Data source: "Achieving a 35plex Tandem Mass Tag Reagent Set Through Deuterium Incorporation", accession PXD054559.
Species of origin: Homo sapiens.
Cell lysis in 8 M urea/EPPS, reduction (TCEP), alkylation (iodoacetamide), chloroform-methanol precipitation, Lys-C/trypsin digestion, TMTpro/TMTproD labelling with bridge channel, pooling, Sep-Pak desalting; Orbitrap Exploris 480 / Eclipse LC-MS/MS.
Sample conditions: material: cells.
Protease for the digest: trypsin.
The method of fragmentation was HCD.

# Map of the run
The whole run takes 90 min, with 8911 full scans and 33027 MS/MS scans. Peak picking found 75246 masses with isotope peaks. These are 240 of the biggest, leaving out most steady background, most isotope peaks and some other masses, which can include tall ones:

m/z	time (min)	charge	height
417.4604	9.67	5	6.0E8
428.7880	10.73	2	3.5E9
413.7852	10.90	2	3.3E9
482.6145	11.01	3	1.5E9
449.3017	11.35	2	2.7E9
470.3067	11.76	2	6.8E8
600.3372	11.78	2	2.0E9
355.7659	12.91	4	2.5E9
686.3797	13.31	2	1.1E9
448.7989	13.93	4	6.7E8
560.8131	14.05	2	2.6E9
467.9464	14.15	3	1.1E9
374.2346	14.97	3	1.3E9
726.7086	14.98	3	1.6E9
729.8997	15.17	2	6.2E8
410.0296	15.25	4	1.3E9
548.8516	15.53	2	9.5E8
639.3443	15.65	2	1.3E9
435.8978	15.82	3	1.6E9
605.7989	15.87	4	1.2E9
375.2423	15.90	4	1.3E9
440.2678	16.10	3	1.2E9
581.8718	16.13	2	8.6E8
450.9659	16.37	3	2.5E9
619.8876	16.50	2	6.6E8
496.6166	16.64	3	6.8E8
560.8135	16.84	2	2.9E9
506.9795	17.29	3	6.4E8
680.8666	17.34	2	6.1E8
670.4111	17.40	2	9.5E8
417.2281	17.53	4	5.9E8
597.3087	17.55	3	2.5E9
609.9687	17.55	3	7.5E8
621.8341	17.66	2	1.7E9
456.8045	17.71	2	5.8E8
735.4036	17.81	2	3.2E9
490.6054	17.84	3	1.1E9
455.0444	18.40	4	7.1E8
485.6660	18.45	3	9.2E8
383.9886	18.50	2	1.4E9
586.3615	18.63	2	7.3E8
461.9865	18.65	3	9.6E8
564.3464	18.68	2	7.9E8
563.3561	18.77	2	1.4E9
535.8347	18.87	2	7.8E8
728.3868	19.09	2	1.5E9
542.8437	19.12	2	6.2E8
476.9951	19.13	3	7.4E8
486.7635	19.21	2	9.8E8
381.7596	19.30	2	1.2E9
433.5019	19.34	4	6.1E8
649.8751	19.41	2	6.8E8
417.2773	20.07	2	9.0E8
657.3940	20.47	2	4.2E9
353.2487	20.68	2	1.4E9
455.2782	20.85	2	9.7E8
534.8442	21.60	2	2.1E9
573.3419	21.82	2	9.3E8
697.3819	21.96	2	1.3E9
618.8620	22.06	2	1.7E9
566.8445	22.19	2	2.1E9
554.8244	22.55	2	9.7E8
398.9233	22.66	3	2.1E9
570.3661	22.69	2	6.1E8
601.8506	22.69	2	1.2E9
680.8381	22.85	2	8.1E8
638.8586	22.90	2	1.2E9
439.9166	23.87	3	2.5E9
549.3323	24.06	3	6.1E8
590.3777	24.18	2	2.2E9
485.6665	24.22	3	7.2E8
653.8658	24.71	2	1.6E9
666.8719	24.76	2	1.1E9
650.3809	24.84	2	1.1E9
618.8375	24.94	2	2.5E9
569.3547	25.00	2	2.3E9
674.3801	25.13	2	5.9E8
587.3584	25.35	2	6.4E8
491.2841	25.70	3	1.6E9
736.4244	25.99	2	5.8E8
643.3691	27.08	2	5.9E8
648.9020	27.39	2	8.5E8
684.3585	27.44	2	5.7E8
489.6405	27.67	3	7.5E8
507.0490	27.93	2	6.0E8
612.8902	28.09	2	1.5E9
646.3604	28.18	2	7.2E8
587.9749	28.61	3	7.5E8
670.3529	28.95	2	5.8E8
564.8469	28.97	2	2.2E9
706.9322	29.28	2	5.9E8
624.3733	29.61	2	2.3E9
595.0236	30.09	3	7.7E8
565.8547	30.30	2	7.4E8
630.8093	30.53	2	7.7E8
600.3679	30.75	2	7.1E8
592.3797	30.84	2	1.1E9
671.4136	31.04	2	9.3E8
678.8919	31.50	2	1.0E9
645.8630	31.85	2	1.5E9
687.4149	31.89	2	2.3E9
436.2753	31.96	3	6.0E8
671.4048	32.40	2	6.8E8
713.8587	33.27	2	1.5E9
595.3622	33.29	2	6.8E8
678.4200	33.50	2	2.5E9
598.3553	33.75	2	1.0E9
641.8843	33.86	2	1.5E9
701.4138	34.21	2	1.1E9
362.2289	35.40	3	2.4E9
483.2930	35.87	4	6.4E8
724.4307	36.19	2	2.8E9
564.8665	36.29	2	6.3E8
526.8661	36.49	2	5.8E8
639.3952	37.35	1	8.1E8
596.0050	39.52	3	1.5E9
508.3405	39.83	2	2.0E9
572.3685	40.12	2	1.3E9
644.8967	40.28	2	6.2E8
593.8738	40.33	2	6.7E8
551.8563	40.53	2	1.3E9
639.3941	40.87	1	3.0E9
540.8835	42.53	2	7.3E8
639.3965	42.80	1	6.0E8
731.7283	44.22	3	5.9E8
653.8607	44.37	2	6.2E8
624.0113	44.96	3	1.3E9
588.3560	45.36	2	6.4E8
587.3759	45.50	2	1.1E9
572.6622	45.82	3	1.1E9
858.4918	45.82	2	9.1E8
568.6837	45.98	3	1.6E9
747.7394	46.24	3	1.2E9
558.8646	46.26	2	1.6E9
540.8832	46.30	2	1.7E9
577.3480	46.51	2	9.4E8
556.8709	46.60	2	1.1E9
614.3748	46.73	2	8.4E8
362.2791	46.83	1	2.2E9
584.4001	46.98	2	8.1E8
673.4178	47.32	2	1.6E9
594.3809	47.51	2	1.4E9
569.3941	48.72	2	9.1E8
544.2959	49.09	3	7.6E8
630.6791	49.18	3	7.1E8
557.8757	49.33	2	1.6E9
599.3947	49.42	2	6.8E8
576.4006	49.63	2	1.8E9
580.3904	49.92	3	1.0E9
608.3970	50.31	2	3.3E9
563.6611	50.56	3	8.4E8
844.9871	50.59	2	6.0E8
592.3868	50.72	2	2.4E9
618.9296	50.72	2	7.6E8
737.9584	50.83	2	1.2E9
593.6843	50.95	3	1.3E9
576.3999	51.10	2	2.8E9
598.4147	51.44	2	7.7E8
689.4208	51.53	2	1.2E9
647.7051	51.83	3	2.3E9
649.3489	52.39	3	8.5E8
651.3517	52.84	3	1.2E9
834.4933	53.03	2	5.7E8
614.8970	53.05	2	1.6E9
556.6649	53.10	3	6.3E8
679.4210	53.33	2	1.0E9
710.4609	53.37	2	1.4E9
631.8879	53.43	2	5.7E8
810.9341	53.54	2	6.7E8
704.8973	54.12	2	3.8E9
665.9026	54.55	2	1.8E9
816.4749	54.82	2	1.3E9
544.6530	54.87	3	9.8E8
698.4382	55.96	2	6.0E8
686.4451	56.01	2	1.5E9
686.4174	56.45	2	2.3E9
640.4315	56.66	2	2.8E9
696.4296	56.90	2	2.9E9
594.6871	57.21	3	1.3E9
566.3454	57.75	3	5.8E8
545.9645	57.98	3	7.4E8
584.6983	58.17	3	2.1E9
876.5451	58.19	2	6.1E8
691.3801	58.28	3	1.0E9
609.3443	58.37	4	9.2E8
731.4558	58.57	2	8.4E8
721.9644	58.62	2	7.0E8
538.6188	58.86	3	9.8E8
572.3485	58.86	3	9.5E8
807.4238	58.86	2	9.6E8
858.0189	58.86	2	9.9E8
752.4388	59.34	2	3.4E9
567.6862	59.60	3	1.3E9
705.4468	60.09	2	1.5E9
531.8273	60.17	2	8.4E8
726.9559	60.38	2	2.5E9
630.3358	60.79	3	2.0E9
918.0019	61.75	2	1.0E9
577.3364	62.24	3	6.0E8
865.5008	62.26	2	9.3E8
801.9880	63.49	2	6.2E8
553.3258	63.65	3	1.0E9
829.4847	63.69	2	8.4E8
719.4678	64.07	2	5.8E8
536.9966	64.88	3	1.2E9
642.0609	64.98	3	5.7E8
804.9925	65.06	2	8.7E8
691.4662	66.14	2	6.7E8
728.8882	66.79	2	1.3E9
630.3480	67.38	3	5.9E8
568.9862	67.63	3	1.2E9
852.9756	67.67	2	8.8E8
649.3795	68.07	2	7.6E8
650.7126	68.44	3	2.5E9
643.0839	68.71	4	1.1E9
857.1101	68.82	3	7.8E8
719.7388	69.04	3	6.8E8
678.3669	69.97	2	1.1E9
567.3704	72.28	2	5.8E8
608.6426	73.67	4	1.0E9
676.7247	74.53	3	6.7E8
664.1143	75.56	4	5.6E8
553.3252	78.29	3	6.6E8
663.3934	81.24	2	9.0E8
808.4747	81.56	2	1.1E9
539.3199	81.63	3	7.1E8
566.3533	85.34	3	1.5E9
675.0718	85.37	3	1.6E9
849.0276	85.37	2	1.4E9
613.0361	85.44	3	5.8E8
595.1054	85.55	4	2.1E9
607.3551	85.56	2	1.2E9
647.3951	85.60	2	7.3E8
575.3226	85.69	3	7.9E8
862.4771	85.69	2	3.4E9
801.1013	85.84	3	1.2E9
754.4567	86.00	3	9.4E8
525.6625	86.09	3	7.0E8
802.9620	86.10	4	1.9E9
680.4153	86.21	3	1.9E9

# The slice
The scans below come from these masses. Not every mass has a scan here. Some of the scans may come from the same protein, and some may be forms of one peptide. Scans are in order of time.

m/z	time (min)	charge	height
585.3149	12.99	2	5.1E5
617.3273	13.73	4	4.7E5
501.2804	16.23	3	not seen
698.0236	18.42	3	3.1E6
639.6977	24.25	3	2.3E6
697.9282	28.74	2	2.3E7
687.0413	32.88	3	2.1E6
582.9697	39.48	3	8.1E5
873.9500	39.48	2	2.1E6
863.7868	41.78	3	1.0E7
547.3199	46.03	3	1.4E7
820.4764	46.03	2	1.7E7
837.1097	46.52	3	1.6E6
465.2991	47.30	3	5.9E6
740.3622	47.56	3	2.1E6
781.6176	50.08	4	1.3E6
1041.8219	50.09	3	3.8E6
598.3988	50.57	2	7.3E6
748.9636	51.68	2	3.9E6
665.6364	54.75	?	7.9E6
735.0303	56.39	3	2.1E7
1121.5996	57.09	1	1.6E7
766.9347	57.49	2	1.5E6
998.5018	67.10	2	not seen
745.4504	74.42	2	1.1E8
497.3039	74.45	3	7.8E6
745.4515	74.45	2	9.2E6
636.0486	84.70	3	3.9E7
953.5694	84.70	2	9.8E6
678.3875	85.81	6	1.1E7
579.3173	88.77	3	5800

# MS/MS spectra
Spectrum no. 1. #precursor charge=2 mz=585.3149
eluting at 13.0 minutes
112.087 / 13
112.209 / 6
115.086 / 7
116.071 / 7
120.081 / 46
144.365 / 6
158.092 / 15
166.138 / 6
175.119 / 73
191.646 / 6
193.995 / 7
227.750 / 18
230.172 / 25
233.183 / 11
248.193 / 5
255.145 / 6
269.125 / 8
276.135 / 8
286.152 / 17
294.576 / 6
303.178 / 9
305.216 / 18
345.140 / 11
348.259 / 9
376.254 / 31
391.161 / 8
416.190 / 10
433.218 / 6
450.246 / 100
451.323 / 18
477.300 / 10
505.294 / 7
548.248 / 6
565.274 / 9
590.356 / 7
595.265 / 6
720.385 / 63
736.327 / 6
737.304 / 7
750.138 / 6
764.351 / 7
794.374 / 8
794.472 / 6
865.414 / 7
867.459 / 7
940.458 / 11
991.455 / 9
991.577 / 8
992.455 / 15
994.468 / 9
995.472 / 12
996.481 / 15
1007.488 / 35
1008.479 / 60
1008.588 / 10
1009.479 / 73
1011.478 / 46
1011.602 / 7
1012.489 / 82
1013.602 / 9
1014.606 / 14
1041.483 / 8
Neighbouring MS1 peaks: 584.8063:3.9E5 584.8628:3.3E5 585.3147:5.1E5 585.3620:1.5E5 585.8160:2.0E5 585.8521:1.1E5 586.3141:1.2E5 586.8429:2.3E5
Possible peptides: {"(+304.21)-ATQDFQR": "high"}
Protein: SH3 domain-binding protein 5 (SH3BP5, O60239)
Ion assignments: y1 +R at 175.12; y2 +Q at 303.18; y3 +F at 450.25; y4 +D at 565.27; y6 +TQ at 794.37; b1 +(+304.21)-A at 376.25; b2 +T at 477.30; b4 +QD at 720.39; b5 +F at 867.46; y1-17 at 158.09; y2-17 at 286.15; y3-17 at 433.22; y4-17 at 548.25; a1 at 348.26; internal TQD at 345.14; internal QDF at 391.16; R-17 immonium at 112.09; F immonium at 120.08; intact tag at 305.22

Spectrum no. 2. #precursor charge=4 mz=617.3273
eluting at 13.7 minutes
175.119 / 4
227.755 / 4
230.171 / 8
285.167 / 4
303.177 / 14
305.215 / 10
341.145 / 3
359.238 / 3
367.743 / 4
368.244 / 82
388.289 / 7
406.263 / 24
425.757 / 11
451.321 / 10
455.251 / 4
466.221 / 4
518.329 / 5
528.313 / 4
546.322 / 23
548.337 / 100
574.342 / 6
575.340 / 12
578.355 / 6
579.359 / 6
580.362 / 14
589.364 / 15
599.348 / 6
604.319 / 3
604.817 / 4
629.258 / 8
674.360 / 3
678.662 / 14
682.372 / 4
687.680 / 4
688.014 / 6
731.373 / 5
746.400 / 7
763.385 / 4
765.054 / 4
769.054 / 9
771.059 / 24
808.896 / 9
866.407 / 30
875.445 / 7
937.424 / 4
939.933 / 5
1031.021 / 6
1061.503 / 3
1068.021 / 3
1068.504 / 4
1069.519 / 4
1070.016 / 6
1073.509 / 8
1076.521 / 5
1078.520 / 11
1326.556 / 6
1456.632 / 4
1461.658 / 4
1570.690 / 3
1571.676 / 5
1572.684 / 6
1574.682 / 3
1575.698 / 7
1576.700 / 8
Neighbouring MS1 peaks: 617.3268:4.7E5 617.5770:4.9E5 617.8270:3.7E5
Possible peptides: {"(+304.21)-TPNEEIDRQNDDQRK(+304.21)": "high"}
Protein: Dedicator of cytokinesis protein 7 (DOCK7, Q96N67)
Ion assignments: y1 +K(+304.21) at 451.32; y3^2 +QR at 368.24; y4^2 +D at 425.76; y7^2 +QND at 604.32; y8^2 +R at 682.37; y8^3 at 455.25; y14^2 at 1031.02; y14^3 at 687.68; b1 +(+304.21)-T at 406.26; b4 +PNE at 746.40; b5 +E at 875.45; b11^2 at 808.90; b12^2 +D at 866.41; y9-17^2 at 731.37; b3-18 at 599.35; a3 at 589.36; internal PNE at 341.15; intact tag at 305.22; y7^2 iso1 at 604.82; y14^3 iso1 at 688.01

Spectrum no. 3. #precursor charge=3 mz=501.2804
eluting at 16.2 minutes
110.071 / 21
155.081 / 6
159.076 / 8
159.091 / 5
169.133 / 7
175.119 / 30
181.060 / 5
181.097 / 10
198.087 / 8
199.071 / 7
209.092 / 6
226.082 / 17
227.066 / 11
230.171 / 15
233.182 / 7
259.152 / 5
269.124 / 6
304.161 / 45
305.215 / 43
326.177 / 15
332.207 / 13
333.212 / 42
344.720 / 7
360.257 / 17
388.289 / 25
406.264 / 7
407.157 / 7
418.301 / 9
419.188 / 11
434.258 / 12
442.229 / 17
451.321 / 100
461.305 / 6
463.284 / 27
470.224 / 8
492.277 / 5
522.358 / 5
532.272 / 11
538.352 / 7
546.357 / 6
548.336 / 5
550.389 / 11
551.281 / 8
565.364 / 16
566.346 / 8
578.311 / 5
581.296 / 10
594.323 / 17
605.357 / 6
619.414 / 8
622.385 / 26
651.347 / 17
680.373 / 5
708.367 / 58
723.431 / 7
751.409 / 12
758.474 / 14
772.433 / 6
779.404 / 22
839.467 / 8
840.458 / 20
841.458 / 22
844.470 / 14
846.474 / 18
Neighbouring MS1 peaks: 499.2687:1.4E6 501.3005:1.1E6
Possible peptides: {"(+304.21)-TGMGGATGNK(+304.21)": "high"}
Protein: Synaptojanin-1 (SYNJ1, O43426)
Ion assignments: y1 +K(+304.21) at 451.32; y2 +N at 565.36; y3 +G at 622.39; y4 +T at 723.43; b1 +(+304.21)-T at 406.26; b2 +G at 463.28; b3 +M at 594.32; b4 +G at 651.35; b5 +G at 708.37; b6 +A at 779.40; y2-17 at 548.34; y3-17 at 605.36; a5 at 680.37; a6 at 751.41; intact tag at 305.22

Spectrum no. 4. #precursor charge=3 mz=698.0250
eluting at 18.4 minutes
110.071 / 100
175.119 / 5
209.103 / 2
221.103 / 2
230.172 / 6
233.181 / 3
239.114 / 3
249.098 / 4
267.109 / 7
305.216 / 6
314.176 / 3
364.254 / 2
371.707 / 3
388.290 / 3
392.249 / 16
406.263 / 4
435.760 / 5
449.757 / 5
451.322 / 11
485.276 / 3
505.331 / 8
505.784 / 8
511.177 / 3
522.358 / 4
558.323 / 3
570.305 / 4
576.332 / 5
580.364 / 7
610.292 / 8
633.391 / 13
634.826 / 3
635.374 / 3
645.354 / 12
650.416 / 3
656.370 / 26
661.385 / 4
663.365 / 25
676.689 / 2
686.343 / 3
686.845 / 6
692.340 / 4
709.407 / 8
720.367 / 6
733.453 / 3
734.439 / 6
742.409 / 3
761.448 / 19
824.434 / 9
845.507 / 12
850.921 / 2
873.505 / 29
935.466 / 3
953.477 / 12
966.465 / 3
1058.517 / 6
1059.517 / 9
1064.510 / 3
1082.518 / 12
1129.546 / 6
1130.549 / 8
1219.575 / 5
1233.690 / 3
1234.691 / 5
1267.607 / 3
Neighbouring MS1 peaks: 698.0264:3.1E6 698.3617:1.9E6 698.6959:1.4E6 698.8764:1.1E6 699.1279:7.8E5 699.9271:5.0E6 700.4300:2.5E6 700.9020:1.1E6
Possible peptides: {"(+304.21)-SPSSPIHEEDEEK(+304.21)": "high"}
Protein: E3 ubiquitin-protein ligase MGRN1 (MGRN1, O60291)
Ion assignments: y1 +K(+304.21) at 451.32; y2 +E at 580.36; y3 +E at 709.41; y4 +D at 824.43; y5 +E at 953.48; y6 +E at 1082.52; y7 +H at 1219.58; y7^2 at 610.29; y12^2 at 850.92; b1 +(+304.21)-S at 392.25; b3 +PS at 576.33; b4 +S at 663.37; b6 +PI at 873.51; b7^2 +H at 505.78; b8^2 +E at 570.31; b9^2 +E at 634.83; b10^2 +D at 692.34; y5-18 at 935.47; y6-18 at 1064.51; b3-18 at 558.32; b4-18 at 645.35; b5-18 at 742.41; a1 at 364.25; a4 at 635.37; a6 at 845.51; internal HE-28 at 239.11; internal HE-18 at 249.10; internal HE at 267.11; internal HEED at 511.18; H immonium at 110.07; intact tag at 305.22

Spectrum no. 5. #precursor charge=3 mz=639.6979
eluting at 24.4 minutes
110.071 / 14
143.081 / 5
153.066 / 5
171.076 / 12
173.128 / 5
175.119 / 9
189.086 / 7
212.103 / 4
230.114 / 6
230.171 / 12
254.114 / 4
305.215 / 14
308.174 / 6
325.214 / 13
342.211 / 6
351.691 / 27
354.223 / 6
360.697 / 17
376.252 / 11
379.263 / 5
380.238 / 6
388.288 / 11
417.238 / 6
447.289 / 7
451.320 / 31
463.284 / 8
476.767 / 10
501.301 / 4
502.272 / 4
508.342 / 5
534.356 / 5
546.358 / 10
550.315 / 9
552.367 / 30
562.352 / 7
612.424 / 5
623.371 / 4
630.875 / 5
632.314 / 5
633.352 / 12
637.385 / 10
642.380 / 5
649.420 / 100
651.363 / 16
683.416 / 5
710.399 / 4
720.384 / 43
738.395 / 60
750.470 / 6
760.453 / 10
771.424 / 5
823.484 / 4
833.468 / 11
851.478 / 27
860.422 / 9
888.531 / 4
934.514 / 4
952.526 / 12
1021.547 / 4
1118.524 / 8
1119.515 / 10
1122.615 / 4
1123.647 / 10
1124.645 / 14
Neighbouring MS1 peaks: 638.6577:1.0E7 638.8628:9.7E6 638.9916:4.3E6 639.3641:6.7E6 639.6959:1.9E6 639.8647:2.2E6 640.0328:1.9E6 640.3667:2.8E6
Possible peptides: {"(+304.21)-ASSTSLTSTQPTK(+304.21)": "high"}
Protein: Nuclear pore complex protein Nup214 (NUP214, P35658)
Ion assignments: y1 +K(+304.21) at 451.32; y2 +T at 552.37; y3 +P at 649.42; y3^2 at 325.21; y12^2 at 771.42; b1 +(+304.21)-A at 376.25; b2 +S at 463.28; b3 +S at 550.32; b4 +T at 651.36; b5 +S at 738.40; b6 +L at 851.48; b7 +T at 952.53; y2-18 at 534.36; y4-17 at 760.45; y4-18^2 at 380.24; b4-18 at 633.35; b5-18 at 720.38; b6-18 at 833.47; b7-18 at 934.51; b8-18 at 1021.55; a4 at 623.37; a5 at 710.40; a6 at 823.48; internal ST-18 at 171.08; internal ST at 189.09; internal TQ-18 at 212.10; internal TQ at 230.11; intact tag at 305.22

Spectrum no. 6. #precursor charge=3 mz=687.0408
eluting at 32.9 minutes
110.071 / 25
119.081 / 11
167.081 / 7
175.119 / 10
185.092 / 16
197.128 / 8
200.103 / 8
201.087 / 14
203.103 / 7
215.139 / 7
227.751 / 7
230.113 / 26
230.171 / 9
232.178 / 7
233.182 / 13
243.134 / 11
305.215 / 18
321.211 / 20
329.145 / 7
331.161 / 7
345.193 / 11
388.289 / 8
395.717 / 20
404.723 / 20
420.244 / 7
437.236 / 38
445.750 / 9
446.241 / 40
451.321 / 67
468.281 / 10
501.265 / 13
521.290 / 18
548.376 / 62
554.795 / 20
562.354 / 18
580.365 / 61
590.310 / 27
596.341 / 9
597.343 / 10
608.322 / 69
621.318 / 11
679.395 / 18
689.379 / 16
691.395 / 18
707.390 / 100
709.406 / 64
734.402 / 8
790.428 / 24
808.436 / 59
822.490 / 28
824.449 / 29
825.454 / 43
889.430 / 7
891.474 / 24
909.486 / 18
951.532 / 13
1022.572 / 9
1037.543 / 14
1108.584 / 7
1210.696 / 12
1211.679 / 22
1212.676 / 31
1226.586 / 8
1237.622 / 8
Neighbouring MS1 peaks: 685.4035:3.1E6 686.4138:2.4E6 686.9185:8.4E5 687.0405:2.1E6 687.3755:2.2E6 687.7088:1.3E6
Possible peptides: {"(+304.21)-SESVTTQAELEEK(+304.21)": "high"}
Protein: Magnesium transporter NIPA1 (NIPA1, Q7RTP0)
Ion assignments: y1 +K(+304.21) at 451.32; y2 +E at 580.37; y3 +E at 709.41; y4 +L at 822.49; y5 +E at 951.53; y6 +A at 1022.57; b2 +(+304.21)-SE at 521.29; b3 +S at 608.32; b4 +V at 707.39; b5 +T at 808.44; b6 +T at 909.49; b7 +Q at 1037.54; b8 +A at 1108.58; b9 +E at 1237.62; y2-18 at 562.35; y3-18 at 691.40; b3-18 at 590.31; b4-18 at 689.38; b5-18 at 790.43; b6-18 at 891.47; a4 at 679.40; internal TT-18 at 185.09; internal QA at 200.10; internal AE at 201.09; internal TT at 203.10; internal EL-28 at 215.14; internal TQ at 230.11; internal EL at 243.13; internal QAE at 329.15; internal TTQ at 331.16; intact tag at 305.22

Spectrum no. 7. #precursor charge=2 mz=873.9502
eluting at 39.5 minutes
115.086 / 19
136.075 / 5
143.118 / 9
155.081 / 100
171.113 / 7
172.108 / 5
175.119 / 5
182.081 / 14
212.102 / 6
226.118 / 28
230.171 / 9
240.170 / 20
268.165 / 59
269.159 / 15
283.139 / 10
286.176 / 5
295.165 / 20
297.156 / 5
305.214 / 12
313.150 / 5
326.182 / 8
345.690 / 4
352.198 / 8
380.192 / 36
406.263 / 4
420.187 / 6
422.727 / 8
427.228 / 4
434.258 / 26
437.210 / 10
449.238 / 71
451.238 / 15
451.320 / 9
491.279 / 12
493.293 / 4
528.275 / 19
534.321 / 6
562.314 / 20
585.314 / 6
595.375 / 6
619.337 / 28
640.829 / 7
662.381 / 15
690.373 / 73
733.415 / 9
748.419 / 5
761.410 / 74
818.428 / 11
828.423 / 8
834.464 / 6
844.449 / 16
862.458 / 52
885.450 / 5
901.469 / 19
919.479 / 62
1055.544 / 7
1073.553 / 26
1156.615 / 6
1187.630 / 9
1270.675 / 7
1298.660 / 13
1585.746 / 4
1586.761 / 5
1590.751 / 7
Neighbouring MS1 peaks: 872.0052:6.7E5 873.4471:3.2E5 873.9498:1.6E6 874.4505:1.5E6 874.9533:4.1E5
Possible peptides: {"(+304.21)-EGAGAATGPGPQPGLY": "high"}
Protein: tRNA (uracil-5-)-methyltransferase homolog A (TRMT2A, Q8IZ69)
Ion assignments: y1 +Y at 182.08; y2 +L at 295.17; y4 +PG at 449.24; y8 at 828.42; y9 +G at 885.45; b1 +(+304.21)-E at 434.26; b2 +G at 491.28; b3 +A at 562.31; b4 +G at 619.34; b5 +A at 690.37; b6 +A at 761.41; b7 +T at 862.46; b8 +G at 919.48; b10 +PG at 1073.55; b12 +PQ at 1298.66; b7-18 at 844.45; b8-18 at 901.47; b10-18 at 1055.54; a1 at 406.26; a3 at 534.32; a5 at 662.38; a6 at 733.42; a7 at 834.46; a12 at 1270.68; internal GL-28 at 143.12; internal GP at 155.08; internal GL at 171.11; internal GPG at 212.10; internal PQ at 226.12; internal PGL at 268.17; internal GPQ at 283.14; internal TGPG at 313.15; internal PGPQ at 380.19; Y immonium at 136.08; intact tag at 305.21

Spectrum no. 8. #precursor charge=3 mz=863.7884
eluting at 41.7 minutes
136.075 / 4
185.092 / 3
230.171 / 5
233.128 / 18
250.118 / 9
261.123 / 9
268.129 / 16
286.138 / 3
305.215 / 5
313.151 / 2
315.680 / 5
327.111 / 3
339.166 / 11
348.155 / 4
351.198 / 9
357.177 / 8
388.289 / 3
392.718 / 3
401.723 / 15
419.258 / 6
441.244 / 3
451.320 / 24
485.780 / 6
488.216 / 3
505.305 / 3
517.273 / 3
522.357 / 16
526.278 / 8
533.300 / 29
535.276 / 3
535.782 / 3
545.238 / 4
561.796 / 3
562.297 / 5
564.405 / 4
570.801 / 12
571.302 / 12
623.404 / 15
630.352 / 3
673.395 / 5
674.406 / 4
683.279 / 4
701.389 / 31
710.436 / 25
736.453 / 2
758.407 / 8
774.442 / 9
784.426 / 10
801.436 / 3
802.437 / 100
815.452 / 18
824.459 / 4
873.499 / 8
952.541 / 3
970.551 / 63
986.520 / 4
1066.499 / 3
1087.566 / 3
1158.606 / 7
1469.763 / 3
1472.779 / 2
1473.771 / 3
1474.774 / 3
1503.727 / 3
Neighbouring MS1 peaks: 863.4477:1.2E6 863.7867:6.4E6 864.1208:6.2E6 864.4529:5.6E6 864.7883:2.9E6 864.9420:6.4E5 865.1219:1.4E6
Possible peptides: {"(+304.21)-NNPATPSTAMGSSVPYSTAK(+304.21)": "high"}
Protein: Nuclear pore complex protein Nup214 (NUP214, P35658)
Ion assignments: y1 +K(+304.21) at 451.32; y2 +A at 522.36; y3 +T at 623.40; y4 +S at 710.44; y5 +Y at 873.50; y6 +P at 970.55; y6^2 at 485.78; b1 +(+304.21)-N at 419.26; b2 +N at 533.30; b3 +P at 630.35; b4 +A at 701.39; b5 +T at 802.44; b7 +PS at 986.52; b8 +T at 1087.57; b9 +A at 1158.61; y6-18 at 952.54; b5-18 at 784.43; a2 at 505.31; a4 at 673.40; a5 at 774.44; internal PS at 185.09; internal PY-28 at 233.13; internal PY at 261.12; internal TPS-18 at 268.13; internal TPS at 286.14; internal PYS at 348.16; internal ATPS at 357.18; internal PSTAM at 488.22; internal PSTAMG at 545.24; Y immonium at 136.08; intact tag at 305.22

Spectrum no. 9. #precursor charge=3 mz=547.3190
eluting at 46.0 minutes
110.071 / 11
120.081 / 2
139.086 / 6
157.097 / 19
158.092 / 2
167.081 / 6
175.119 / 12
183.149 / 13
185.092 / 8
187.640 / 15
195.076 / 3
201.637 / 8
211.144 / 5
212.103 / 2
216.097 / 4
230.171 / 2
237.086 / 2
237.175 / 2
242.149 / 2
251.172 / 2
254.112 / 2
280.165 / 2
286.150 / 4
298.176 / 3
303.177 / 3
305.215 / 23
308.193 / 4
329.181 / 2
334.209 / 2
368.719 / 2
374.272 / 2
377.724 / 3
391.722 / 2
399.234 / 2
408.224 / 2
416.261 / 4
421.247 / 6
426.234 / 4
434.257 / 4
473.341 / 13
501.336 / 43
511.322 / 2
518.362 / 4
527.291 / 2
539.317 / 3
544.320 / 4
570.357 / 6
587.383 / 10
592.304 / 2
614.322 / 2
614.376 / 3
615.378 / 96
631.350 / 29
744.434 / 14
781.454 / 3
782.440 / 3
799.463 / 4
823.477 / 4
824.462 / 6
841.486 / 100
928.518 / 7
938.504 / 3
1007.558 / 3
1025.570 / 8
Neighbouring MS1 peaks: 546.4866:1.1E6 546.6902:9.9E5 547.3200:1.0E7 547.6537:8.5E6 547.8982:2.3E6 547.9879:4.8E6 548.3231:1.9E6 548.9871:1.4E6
Possible peptides: {"(+304.21)-PVNPSPLSQLQR": "high"}
Protein: Acyl-coenzyme A thioesterase 8 (ACOT8, O14734)
Ion assignments: y1 +R at 175.12; y2 +Q at 303.18; y3 +L at 416.26; y4 +Q at 544.32; y5 +S at 631.35; y6 +L at 744.43; y7 +P at 841.49; y7^2 at 421.25; y8 +S at 928.52; y9 +P at 1025.57; b2 +(+304.21)-PV at 501.34; b3 +N at 615.38; b5 +PS at 799.46; y1-17 at 158.09; y2-17 at 286.15; y3-17 at 399.23; y4-17 at 527.29; y5-17 at 614.32; y7-18 at 823.48; y7-17 at 824.46; y9-18 at 1007.56; b5-18 at 781.45; b5-17 at 782.44; a1 at 374.27; a2 at 473.34; a3 at 587.38; internal PS-28 at 157.10; internal PS-18 at 167.08; internal PL-28 at 183.15; internal PS at 185.09; internal PL at 211.14; internal NP at 212.10; internal SQ at 216.10; internal QL at 242.15; internal SPL-18 at 280.17; internal SPL at 298.18; internal LSQ at 329.18; internal PLSQ at 426.23; internal PLSQL at 539.32; intact tag at 305.22

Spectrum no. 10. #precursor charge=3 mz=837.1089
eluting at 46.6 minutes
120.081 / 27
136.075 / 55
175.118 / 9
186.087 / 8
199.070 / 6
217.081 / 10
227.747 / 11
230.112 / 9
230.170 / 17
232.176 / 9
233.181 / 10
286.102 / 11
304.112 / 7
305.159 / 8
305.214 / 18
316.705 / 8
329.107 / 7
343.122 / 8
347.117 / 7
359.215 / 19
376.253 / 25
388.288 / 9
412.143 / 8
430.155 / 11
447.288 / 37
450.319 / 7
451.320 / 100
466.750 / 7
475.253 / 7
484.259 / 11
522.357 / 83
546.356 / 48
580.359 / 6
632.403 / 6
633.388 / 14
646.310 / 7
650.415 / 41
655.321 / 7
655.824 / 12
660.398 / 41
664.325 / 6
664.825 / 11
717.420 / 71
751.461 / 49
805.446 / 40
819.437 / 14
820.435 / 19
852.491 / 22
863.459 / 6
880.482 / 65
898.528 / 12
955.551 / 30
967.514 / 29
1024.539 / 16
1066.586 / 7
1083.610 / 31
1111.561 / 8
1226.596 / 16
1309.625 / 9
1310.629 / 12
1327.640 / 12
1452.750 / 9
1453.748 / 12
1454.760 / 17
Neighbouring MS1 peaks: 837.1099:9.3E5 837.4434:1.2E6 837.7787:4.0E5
Possible peptides: {"(+304.21)-AAVNGYSGSDTVGAGFTQAK(+304.21)": "high"}
Protein: Heat shock 70 kDa protein 12A (HSPA12A, O43301)
Ion assignments: y1 +K(+304.21) at 451.32; y2 +A at 522.36; y3 +Q at 650.42; y4 +T at 751.46; y5 +F at 898.53; y6 +G at 955.55; y8 +GA at 1083.61; b1 +(+304.21)-A at 376.25; b2 +A at 447.29; b3 +V at 546.36; b4 +N at 660.40; b5 +G at 717.42; b6 +Y at 880.48; b7 +S at 967.51; b8 +G at 1024.54; b9 +S at 1111.56; b10 +D at 1226.60; b11 +T at 1327.64; y3-18 at 632.40; y3-17 at 633.39; y8-17 at 1066.59; b6-17 at 863.46; b11-18 at 1309.63; a6 at 852.49; internal GAG at 186.09; internal DT-18 at 199.07; internal DT at 217.08; internal TQ at 230.11; internal SDT-18 at 286.10; internal SDT at 304.11; internal SGSD at 347.12; F immonium at 120.08; Y immonium at 136.08; intact tag at 305.21; b11-18 iso1 at 1310.63

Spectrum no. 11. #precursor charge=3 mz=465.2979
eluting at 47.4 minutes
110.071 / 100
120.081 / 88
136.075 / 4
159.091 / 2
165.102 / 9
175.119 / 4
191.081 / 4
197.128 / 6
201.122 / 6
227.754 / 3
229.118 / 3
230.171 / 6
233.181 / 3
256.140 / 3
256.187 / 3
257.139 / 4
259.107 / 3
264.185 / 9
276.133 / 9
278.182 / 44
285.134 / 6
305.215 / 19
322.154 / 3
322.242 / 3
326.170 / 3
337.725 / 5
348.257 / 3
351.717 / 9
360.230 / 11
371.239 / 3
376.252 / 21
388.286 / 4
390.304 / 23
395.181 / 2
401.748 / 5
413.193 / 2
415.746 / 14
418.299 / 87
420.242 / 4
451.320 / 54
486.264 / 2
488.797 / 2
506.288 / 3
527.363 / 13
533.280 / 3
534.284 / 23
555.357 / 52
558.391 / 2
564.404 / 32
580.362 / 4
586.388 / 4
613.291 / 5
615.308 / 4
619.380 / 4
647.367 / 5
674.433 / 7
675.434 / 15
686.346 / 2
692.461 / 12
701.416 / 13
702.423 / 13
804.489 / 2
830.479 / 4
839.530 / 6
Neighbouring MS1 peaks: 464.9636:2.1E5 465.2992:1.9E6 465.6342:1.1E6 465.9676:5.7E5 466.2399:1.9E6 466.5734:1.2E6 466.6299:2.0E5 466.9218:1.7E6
Possible peptides: {"(+304.21)-IHFAGLK(+304.21)": "fairly high"}
Protein: UDP-glucose 4-epimerase (GALE, Q14376)
Ion assignments: y1 +K(+304.21) at 451.32; y2 +L at 564.40; y4 +AG at 692.46; y5 +F at 839.53; y6^2 +H at 488.80; b1 +(+304.21)-I at 418.30; b2 +H at 555.36; b2^2 at 278.18; b3 +F at 702.42; b3^2 at 351.72; b5 +AG at 830.48; b5^2 at 415.75; y4-17 at 675.43; a1 at 390.30; a2 at 527.36; a3 at 674.43; internal HF-28 at 257.14; internal FAG at 276.13; internal HF at 285.13; internal HFAG at 413.19; H immonium at 110.07; F immonium at 120.08; intact tag at 305.22

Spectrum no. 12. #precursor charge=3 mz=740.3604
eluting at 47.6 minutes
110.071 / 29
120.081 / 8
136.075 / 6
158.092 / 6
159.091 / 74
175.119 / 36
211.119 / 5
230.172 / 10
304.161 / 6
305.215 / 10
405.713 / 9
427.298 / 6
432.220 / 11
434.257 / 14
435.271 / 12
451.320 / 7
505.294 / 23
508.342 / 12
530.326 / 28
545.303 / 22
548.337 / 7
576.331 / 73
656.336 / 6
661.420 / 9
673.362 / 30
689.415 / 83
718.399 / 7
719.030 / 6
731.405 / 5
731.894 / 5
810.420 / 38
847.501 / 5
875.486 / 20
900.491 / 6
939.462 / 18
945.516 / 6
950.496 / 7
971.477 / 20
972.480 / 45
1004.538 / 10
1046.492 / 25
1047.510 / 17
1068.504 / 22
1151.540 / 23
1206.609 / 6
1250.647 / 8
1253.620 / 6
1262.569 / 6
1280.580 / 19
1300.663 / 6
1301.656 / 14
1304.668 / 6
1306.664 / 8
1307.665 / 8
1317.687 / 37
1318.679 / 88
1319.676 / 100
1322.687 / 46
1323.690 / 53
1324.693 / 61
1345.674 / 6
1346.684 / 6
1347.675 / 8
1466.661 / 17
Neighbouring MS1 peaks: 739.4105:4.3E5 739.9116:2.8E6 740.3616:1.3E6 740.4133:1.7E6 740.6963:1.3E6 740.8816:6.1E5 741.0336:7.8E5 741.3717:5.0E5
Possible peptides: {"(+304.21)-EAALWEM(+15.99)EEHQLQER": "high"}
Protein: Serine/threonine-protein kinase 10 (STK10, O94804)
Ion assignments: y1 +R at 175.12; y2 +E at 304.16; y3 +Q at 432.22; y4 +L at 545.30; y5 +Q at 673.36; y6 +H at 810.42; y6^2 at 405.71; y7 +E at 939.46; y8 +E at 1068.50; b1 +(+304.21)-E at 434.26; b2 +A at 505.29; b3 +A at 576.33; b4 +L at 689.42; b5 +W at 875.49; b6 +E at 1004.54; y1-17 at 158.09; y5-17 at 656.34; y9-64 at 1151.54; y10-64 at 1280.58; y11-64 at 1466.66; a3 at 548.34; a4 at 661.42; a5 at 847.50; prec-64^3 at 719.03; H immonium at 110.07; W immonium at 159.09; intact tag at 305.22

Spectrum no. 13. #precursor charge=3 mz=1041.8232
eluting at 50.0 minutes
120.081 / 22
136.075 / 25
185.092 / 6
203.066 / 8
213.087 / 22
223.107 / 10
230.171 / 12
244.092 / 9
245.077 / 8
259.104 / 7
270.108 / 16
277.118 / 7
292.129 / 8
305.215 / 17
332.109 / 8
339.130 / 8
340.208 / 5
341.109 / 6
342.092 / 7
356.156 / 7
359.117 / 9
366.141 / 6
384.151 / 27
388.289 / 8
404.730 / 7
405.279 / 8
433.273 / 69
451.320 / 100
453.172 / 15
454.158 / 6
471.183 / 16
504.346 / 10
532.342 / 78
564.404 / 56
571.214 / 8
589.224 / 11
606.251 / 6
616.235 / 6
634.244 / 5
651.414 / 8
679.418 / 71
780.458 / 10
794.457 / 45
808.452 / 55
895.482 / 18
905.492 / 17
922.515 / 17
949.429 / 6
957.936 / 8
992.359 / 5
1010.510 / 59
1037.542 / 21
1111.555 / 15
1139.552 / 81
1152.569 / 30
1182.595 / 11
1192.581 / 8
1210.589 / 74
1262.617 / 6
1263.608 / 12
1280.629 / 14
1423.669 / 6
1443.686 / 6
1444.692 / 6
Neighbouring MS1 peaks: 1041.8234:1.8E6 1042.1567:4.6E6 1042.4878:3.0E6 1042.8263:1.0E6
Possible peptides: {"(+304.21)-QVFESDEAPDGNSYQDDQDDLK(+304.21)": "high"}
Protein: Dedicator of cytokinesis protein 7 (DOCK7, Q96N67)
Ion assignments: y1 +K(+304.21) at 451.32; y2 +L at 564.40; y4 +DD at 794.46; y5 +Q at 922.52; y6 +D at 1037.54; y7 +D at 1152.57; y8 +Q at 1280.63; y9 +Y at 1443.69; b1 +(+304.21)-Q at 433.27; b2 +V at 532.34; b4 +FE at 808.45; b5 +S at 895.48; b6 +D at 1010.51; b7 +E at 1139.55; b8 +A at 1210.59; y5-17 at 905.49; y8-18 at 1262.62; y8-17 at 1263.61; b8-18 at 1192.58; a1 at 405.28; a2 at 504.35; a3 at 651.41; a4 at 780.46; a7 at 1111.56; a8 at 1182.60; internal PD-28 at 185.09; internal SD at 203.07; internal PD at 213.09; internal QD at 244.09; internal DE at 245.08; internal GNS at 259.10; internal PDG at 270.11; internal FE at 277.12; internal YQ at 292.13; internal ESD at 332.11; internal QDD at 359.12; internal PDGN at 384.15; internal PDGNS at 471.18; internal PDGNSY at 634.24; F immonium at 120.08; Y immonium at 136.08; intact tag at 305.22; y9 iso1 at 1444.69

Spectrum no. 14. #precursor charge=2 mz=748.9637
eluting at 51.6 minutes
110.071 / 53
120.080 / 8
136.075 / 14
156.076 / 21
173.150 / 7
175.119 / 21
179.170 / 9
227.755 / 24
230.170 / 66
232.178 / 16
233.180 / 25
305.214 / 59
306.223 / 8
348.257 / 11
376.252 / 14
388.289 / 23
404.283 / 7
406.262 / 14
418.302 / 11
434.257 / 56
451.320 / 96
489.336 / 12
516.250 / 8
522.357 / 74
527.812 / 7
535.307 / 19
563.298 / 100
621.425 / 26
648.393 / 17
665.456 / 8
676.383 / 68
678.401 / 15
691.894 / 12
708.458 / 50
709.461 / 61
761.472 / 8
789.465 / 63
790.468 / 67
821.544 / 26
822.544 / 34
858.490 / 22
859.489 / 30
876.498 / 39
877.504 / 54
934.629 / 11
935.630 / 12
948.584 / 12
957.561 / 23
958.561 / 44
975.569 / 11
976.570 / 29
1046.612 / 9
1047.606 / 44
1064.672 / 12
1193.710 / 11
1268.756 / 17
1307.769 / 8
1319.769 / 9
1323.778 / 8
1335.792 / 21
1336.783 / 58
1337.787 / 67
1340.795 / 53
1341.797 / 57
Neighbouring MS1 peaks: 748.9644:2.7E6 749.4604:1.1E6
Possible peptides: {"(+304.21)-EEILSVAK(+304.21)": "high"}
Protein: Lymphoid-specific helicase (HELLS, Q9NRZ9)
Ion assignments: y1 +K(+304.21) at 451.32; y2 +A at 522.36; y3 +V at 621.43; y4 +S at 708.46; y5 +L at 821.54; y6 +I at 934.63; b1 +(+304.21)-E at 434.26; b2 +E at 563.30; b3 +I at 676.38; b4 +L at 789.47; b5 +S at 876.50; b6 +V at 975.57; b7 +A at 1046.61; b5-18 at 858.49; b6-18 at 957.56; a1 at 406.26; a2 at 535.31; a3 at 648.39; a4 at 761.47; intact tag at 305.21; y6 iso1 at 935.63

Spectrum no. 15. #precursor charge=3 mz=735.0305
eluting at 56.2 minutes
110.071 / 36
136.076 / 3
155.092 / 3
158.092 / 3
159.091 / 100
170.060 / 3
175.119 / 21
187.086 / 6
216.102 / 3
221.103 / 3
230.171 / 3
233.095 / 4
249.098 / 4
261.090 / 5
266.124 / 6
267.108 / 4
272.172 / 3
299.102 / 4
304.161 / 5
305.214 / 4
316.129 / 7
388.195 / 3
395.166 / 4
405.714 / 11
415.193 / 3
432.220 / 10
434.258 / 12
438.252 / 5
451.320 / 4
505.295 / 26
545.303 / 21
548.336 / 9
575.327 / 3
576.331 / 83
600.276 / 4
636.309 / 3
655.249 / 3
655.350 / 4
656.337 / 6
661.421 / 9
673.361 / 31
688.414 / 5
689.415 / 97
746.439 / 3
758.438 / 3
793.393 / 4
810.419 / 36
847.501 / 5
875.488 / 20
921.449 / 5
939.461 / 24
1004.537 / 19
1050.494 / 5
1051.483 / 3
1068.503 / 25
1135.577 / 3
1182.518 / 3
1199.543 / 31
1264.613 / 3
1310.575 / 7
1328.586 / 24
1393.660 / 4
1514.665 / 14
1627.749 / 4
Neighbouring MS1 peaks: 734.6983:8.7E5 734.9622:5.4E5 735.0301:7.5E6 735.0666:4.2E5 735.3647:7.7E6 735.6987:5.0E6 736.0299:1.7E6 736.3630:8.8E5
Against scan 12, the neutral mass is about 15.99 Da lighter. Shared peaks include that scan's y2, y3, y4, y5, y6, y6^2, y7 and y8.
Possible peptides: {"(+304.21)-EAALWEMEEHQLQER": "high"}
Protein: Serine/threonine-protein kinase 10 (STK10, O94804)
Ion assignments: y1 +R at 175.12; y2 +E at 304.16; y3 +Q at 432.22; y4 +L at 545.30; y5 +Q at 673.36; y6 +H at 810.42; y6^2 at 405.71; y7 +E at 939.46; y8 +E at 1068.50; y9 +M at 1199.54; y9^2 at 600.28; y10 +E at 1328.59; y11 +W at 1514.67; y12 +L at 1627.75; b1 +(+304.21)-E at 434.26; b2 +A at 505.30; b3 +A at 576.33; b4 +L at 689.42; b5 +W at 875.49; b6 +E at 1004.54; b7 +M at 1135.58; b8 +E at 1264.61; b9 +E at 1393.66; y1-17 at 158.09; y3-17 at 415.19; y5-18 at 655.35; y5-17 at 656.34; y6-17 at 793.39; y7-18 at 921.45; y8-18 at 1050.49; y8-17 at 1051.48; y9-17 at 1182.52; y10-18 at 1310.58; a3 at 548.34; a4 at 661.42; a5 at 847.50; internal EM-28 at 233.10; internal EH-18 at 249.10; internal EM at 261.09; internal HQ at 266.12; internal EH at 267.11; internal WE at 316.13; internal EHQ at 395.17; H immonium at 110.07; W immonium at 159.09; intact tag at 305.21

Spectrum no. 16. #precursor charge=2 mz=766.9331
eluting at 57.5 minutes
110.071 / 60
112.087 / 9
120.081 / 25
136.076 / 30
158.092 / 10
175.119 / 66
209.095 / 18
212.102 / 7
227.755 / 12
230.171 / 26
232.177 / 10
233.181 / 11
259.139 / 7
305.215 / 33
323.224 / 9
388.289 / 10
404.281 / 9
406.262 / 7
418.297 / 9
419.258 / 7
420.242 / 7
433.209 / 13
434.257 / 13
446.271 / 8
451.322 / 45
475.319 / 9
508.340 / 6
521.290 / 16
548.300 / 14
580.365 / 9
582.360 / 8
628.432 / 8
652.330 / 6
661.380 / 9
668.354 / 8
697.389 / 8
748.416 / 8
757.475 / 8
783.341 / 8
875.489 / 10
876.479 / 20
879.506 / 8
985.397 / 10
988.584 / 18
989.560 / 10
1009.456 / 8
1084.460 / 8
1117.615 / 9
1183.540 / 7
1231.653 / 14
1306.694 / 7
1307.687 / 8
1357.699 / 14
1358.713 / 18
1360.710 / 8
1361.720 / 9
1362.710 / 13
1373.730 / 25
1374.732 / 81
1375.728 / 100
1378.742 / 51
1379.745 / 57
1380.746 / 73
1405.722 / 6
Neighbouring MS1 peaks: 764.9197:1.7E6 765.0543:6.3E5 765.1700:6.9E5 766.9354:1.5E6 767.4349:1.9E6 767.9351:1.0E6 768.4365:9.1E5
Possible peptides: unidentified

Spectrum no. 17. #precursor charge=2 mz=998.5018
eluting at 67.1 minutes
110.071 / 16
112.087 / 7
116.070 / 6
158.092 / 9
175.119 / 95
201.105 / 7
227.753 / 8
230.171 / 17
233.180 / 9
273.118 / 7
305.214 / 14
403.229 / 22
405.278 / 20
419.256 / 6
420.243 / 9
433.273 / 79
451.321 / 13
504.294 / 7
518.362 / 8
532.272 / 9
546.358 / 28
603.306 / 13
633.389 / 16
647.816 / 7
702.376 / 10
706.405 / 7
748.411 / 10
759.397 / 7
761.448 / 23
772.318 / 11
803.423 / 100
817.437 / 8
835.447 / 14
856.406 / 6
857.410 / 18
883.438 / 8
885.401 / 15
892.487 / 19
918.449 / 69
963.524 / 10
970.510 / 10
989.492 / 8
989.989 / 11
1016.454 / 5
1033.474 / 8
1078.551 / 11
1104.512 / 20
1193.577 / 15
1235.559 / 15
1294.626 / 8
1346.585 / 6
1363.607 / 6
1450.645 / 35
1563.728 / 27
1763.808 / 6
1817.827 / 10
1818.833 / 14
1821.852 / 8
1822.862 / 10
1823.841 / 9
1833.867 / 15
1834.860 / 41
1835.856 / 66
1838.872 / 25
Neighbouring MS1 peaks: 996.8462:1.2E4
Possible peptides: {"(+304.21)-QISQMADDTVAELDR": "high"}
Protein: Ribosome-recycling factor, mitochondrial (MRRF, Q96E11)
Ion assignments: y1 +R at 175.12; y3 +LD at 403.23; y4 +E at 532.27; y5 +A at 603.31; y6 +V at 702.38; y7 +T at 803.42; y8 +D at 918.45; y9 +D at 1033.47; y10 +A at 1104.51; y11 +M at 1235.56; y12 +Q at 1363.61; y13 +S at 1450.65; y14 +I at 1563.73; b1 +(+304.21)-Q at 433.27; b2 +I at 546.36; b3 +S at 633.39; b4 +Q at 761.45; b5 +M at 892.49; b6 +A at 963.52; b7 +D at 1078.55; b8 +D at 1193.58; b9 +T at 1294.63; y1-17 at 158.09; y2-17 at 273.12; y9-17 at 1016.45; y12-17 at 1346.59; a1 at 405.28; a2 at 518.36; prec-18^2 at 989.49; prec-17^2 at 989.99; R-17 immonium at 112.09; intact tag at 305.21

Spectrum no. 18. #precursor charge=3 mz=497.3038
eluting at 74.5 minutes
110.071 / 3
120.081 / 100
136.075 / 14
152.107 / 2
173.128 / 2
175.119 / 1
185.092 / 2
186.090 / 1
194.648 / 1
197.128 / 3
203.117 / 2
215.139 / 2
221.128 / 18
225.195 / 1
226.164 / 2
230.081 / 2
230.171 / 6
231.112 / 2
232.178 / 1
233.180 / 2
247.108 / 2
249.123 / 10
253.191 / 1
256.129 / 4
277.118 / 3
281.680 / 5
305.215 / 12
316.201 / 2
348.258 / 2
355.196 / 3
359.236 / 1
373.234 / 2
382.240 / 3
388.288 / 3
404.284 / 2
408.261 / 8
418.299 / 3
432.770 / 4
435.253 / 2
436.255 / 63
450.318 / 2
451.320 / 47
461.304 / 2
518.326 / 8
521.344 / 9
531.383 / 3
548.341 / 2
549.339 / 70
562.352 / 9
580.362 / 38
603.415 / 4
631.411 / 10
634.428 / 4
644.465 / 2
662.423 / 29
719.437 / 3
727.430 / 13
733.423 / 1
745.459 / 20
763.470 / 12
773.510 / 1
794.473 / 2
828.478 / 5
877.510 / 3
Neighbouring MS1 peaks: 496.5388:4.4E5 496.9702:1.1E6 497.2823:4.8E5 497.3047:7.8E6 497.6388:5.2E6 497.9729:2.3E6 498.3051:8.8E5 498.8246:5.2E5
Possible peptides: {"(+304.21)-MILTFEK(+304.21)": "high"}
Protein: Beta-catenin-like protein 1 (CTNNBL1, Q8WYA6)
Ion assignments: y1 +K(+304.21) at 451.32; y1^2 at 226.16; y2 +E at 580.36; y3 +F at 727.43; y4 +T at 828.48; b1 +(+304.21)-M at 436.26; b2 +I at 549.34; b3 +L at 662.42; b4 +T at 763.47; y2-18 at 562.35; y2-18^2 at 281.68; b4-18 at 745.46; a1 at 408.26; a2 at 521.34; a3 at 634.43; internal LT-18 at 197.13; internal LT at 215.14; internal TF-28 at 221.13; internal TF-18 at 231.11; internal TF at 249.12; internal FE at 277.12; F immonium at 120.08; intact tag at 305.22

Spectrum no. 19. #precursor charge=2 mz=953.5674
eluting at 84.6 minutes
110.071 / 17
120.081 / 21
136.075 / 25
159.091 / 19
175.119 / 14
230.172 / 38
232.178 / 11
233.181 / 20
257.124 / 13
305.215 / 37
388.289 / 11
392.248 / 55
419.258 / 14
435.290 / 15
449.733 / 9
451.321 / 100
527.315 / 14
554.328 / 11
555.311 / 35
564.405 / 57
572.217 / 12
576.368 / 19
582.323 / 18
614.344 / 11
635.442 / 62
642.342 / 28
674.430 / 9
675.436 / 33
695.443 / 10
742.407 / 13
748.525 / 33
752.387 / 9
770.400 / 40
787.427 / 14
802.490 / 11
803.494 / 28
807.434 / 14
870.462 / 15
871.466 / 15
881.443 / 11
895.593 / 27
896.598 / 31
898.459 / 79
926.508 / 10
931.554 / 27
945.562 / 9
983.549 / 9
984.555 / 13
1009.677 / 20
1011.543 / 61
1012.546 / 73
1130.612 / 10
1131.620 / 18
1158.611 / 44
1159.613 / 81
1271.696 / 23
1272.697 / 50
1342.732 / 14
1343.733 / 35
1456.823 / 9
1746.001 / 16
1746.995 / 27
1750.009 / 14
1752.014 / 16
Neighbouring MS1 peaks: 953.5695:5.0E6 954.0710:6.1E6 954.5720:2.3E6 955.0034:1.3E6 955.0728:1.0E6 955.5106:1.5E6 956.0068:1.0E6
Possible peptides: {"(+304.21)-SYSQQLFLALK(+304.21)": "high"}
Protein: Serine/threonine-protein kinase PRP4 homolog (PRP4K, Q13523)
Ion assignments: y1 +K(+304.21) at 451.32; y2 +L at 564.41; y3 +A at 635.44; y4 +L at 748.53; y5 +F at 895.59; b1 +(+304.21)-S at 392.25; b2 +Y at 555.31; b3 +S at 642.34; b4 +Q at 770.40; b5 +Q at 898.46; b6 +L at 1011.54; b7 +F at 1158.61; b8 +L at 1271.70; b9 +A at 1342.73; b4-18 at 752.39; a2 at 527.32; a3 at 614.34; a4 at 742.41; a5 at 870.46; a6 at 983.55; a7 at 1130.61; internal QQ at 257.12; F immonium at 120.08; Y immonium at 136.08; intact tag at 305.22; a5 iso1 at 871.47; b6 iso1 at 1012.55

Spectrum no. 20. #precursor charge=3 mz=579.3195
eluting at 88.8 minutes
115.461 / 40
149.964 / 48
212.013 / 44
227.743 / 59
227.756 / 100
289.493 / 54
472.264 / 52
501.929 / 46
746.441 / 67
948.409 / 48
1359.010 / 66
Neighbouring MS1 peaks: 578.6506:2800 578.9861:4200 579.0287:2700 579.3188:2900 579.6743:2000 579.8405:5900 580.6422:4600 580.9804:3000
Possible peptides: no reliable match

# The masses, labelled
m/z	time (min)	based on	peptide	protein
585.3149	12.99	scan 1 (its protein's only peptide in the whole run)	(+304.21)-ATQDFQR	SH3BP5 (rests on one peptide)
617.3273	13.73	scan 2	(+304.21)-TPNEEIDRQNDDQRK(+304.21)	DOCK7
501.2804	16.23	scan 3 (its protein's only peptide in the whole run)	(+304.21)-TGMGGATGNK(+304.21)	SYNJ1 (rests on one peptide)
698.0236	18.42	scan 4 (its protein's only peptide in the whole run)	(+304.21)-SPSSPIHEEDEEK(+304.21)	MGRN1 (rests on one peptide)
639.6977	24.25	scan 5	(+304.21)-ASSTSLTSTQPTK(+304.21)	NUP214
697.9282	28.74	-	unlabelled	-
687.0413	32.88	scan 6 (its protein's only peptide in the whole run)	(+304.21)-SESVTTQAELEEK(+304.21)	NIPA1 (rests on one peptide)
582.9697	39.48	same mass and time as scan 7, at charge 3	(+304.21)-EGAGAATGPGPQPGLY	TRMT2A
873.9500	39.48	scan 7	(+304.21)-EGAGAATGPGPQPGLY	TRMT2A
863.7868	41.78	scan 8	(+304.21)-NNPATPSTAMGSSVPYSTAK(+304.21)	NUP214
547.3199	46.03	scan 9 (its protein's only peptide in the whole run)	(+304.21)-PVNPSPLSQLQR	ACOT8 (rests on one peptide)
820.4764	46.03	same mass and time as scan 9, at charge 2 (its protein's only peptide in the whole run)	(+304.21)-PVNPSPLSQLQR	ACOT8 (rests on one peptide)
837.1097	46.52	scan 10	(+304.21)-AAVNGYSGSDTVGAGFTQAK(+304.21)	HSPA12A
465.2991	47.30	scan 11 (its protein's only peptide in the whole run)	(+304.21)-IHFAGLK(+304.21)	GALE (rests on one peptide)
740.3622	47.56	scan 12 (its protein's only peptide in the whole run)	(+304.21)-EAALWEM(+15.99)EEHQLQER	STK10 (rests on one peptide)
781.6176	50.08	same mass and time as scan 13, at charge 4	(+304.21)-QVFESDEAPDGNSYQDDQDDLK(+304.21)	DOCK7
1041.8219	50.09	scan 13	(+304.21)-QVFESDEAPDGNSYQDDQDDLK(+304.21)	DOCK7
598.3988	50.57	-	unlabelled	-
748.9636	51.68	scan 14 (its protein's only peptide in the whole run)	(+304.21)-EEILSVAK(+304.21)	HELLS (rests on one peptide)
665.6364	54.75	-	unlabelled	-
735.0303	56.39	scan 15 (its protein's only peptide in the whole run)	(+304.21)-EAALWEMEEHQLQER	STK10 (rests on one peptide)
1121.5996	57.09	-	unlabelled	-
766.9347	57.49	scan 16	unlabelled	-
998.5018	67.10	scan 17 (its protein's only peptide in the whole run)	(+304.21)-QISQMADDTVAELDR	MRRF (rests on one peptide)
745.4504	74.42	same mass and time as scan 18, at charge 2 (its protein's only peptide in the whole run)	(+304.21)-MILTFEK(+304.21)	CTNNBL1 (rests on one peptide)
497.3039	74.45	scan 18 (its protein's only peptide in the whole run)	(+304.21)-MILTFEK(+304.21)	CTNNBL1 (rests on one peptide)
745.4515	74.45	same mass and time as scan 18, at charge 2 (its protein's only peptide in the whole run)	(+304.21)-MILTFEK(+304.21)	CTNNBL1 (rests on one peptide)
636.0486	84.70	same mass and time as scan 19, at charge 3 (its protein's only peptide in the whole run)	(+304.21)-SYSQQLFLALK(+304.21)	PRP4K (rests on one peptide)
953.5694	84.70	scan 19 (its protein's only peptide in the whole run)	(+304.21)-SYSQQLFLALK(+304.21)	PRP4K (rests on one peptide)
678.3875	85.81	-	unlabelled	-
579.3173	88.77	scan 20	unlabelled	-

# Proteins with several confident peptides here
- Scans 2 and 13: 2 peptides of Dedicator of cytokinesis protein 7 (DOCK7, Q96N67). These scans cover residues 156-177 and 214-228 of its 2140 residues.
- Scans 5 and 8: 2 peptides of Nuclear pore complex protein Nup214 (NUP214, P35658). These scans cover residues 1130-1149 and 1352-1364 of its 2090 residues.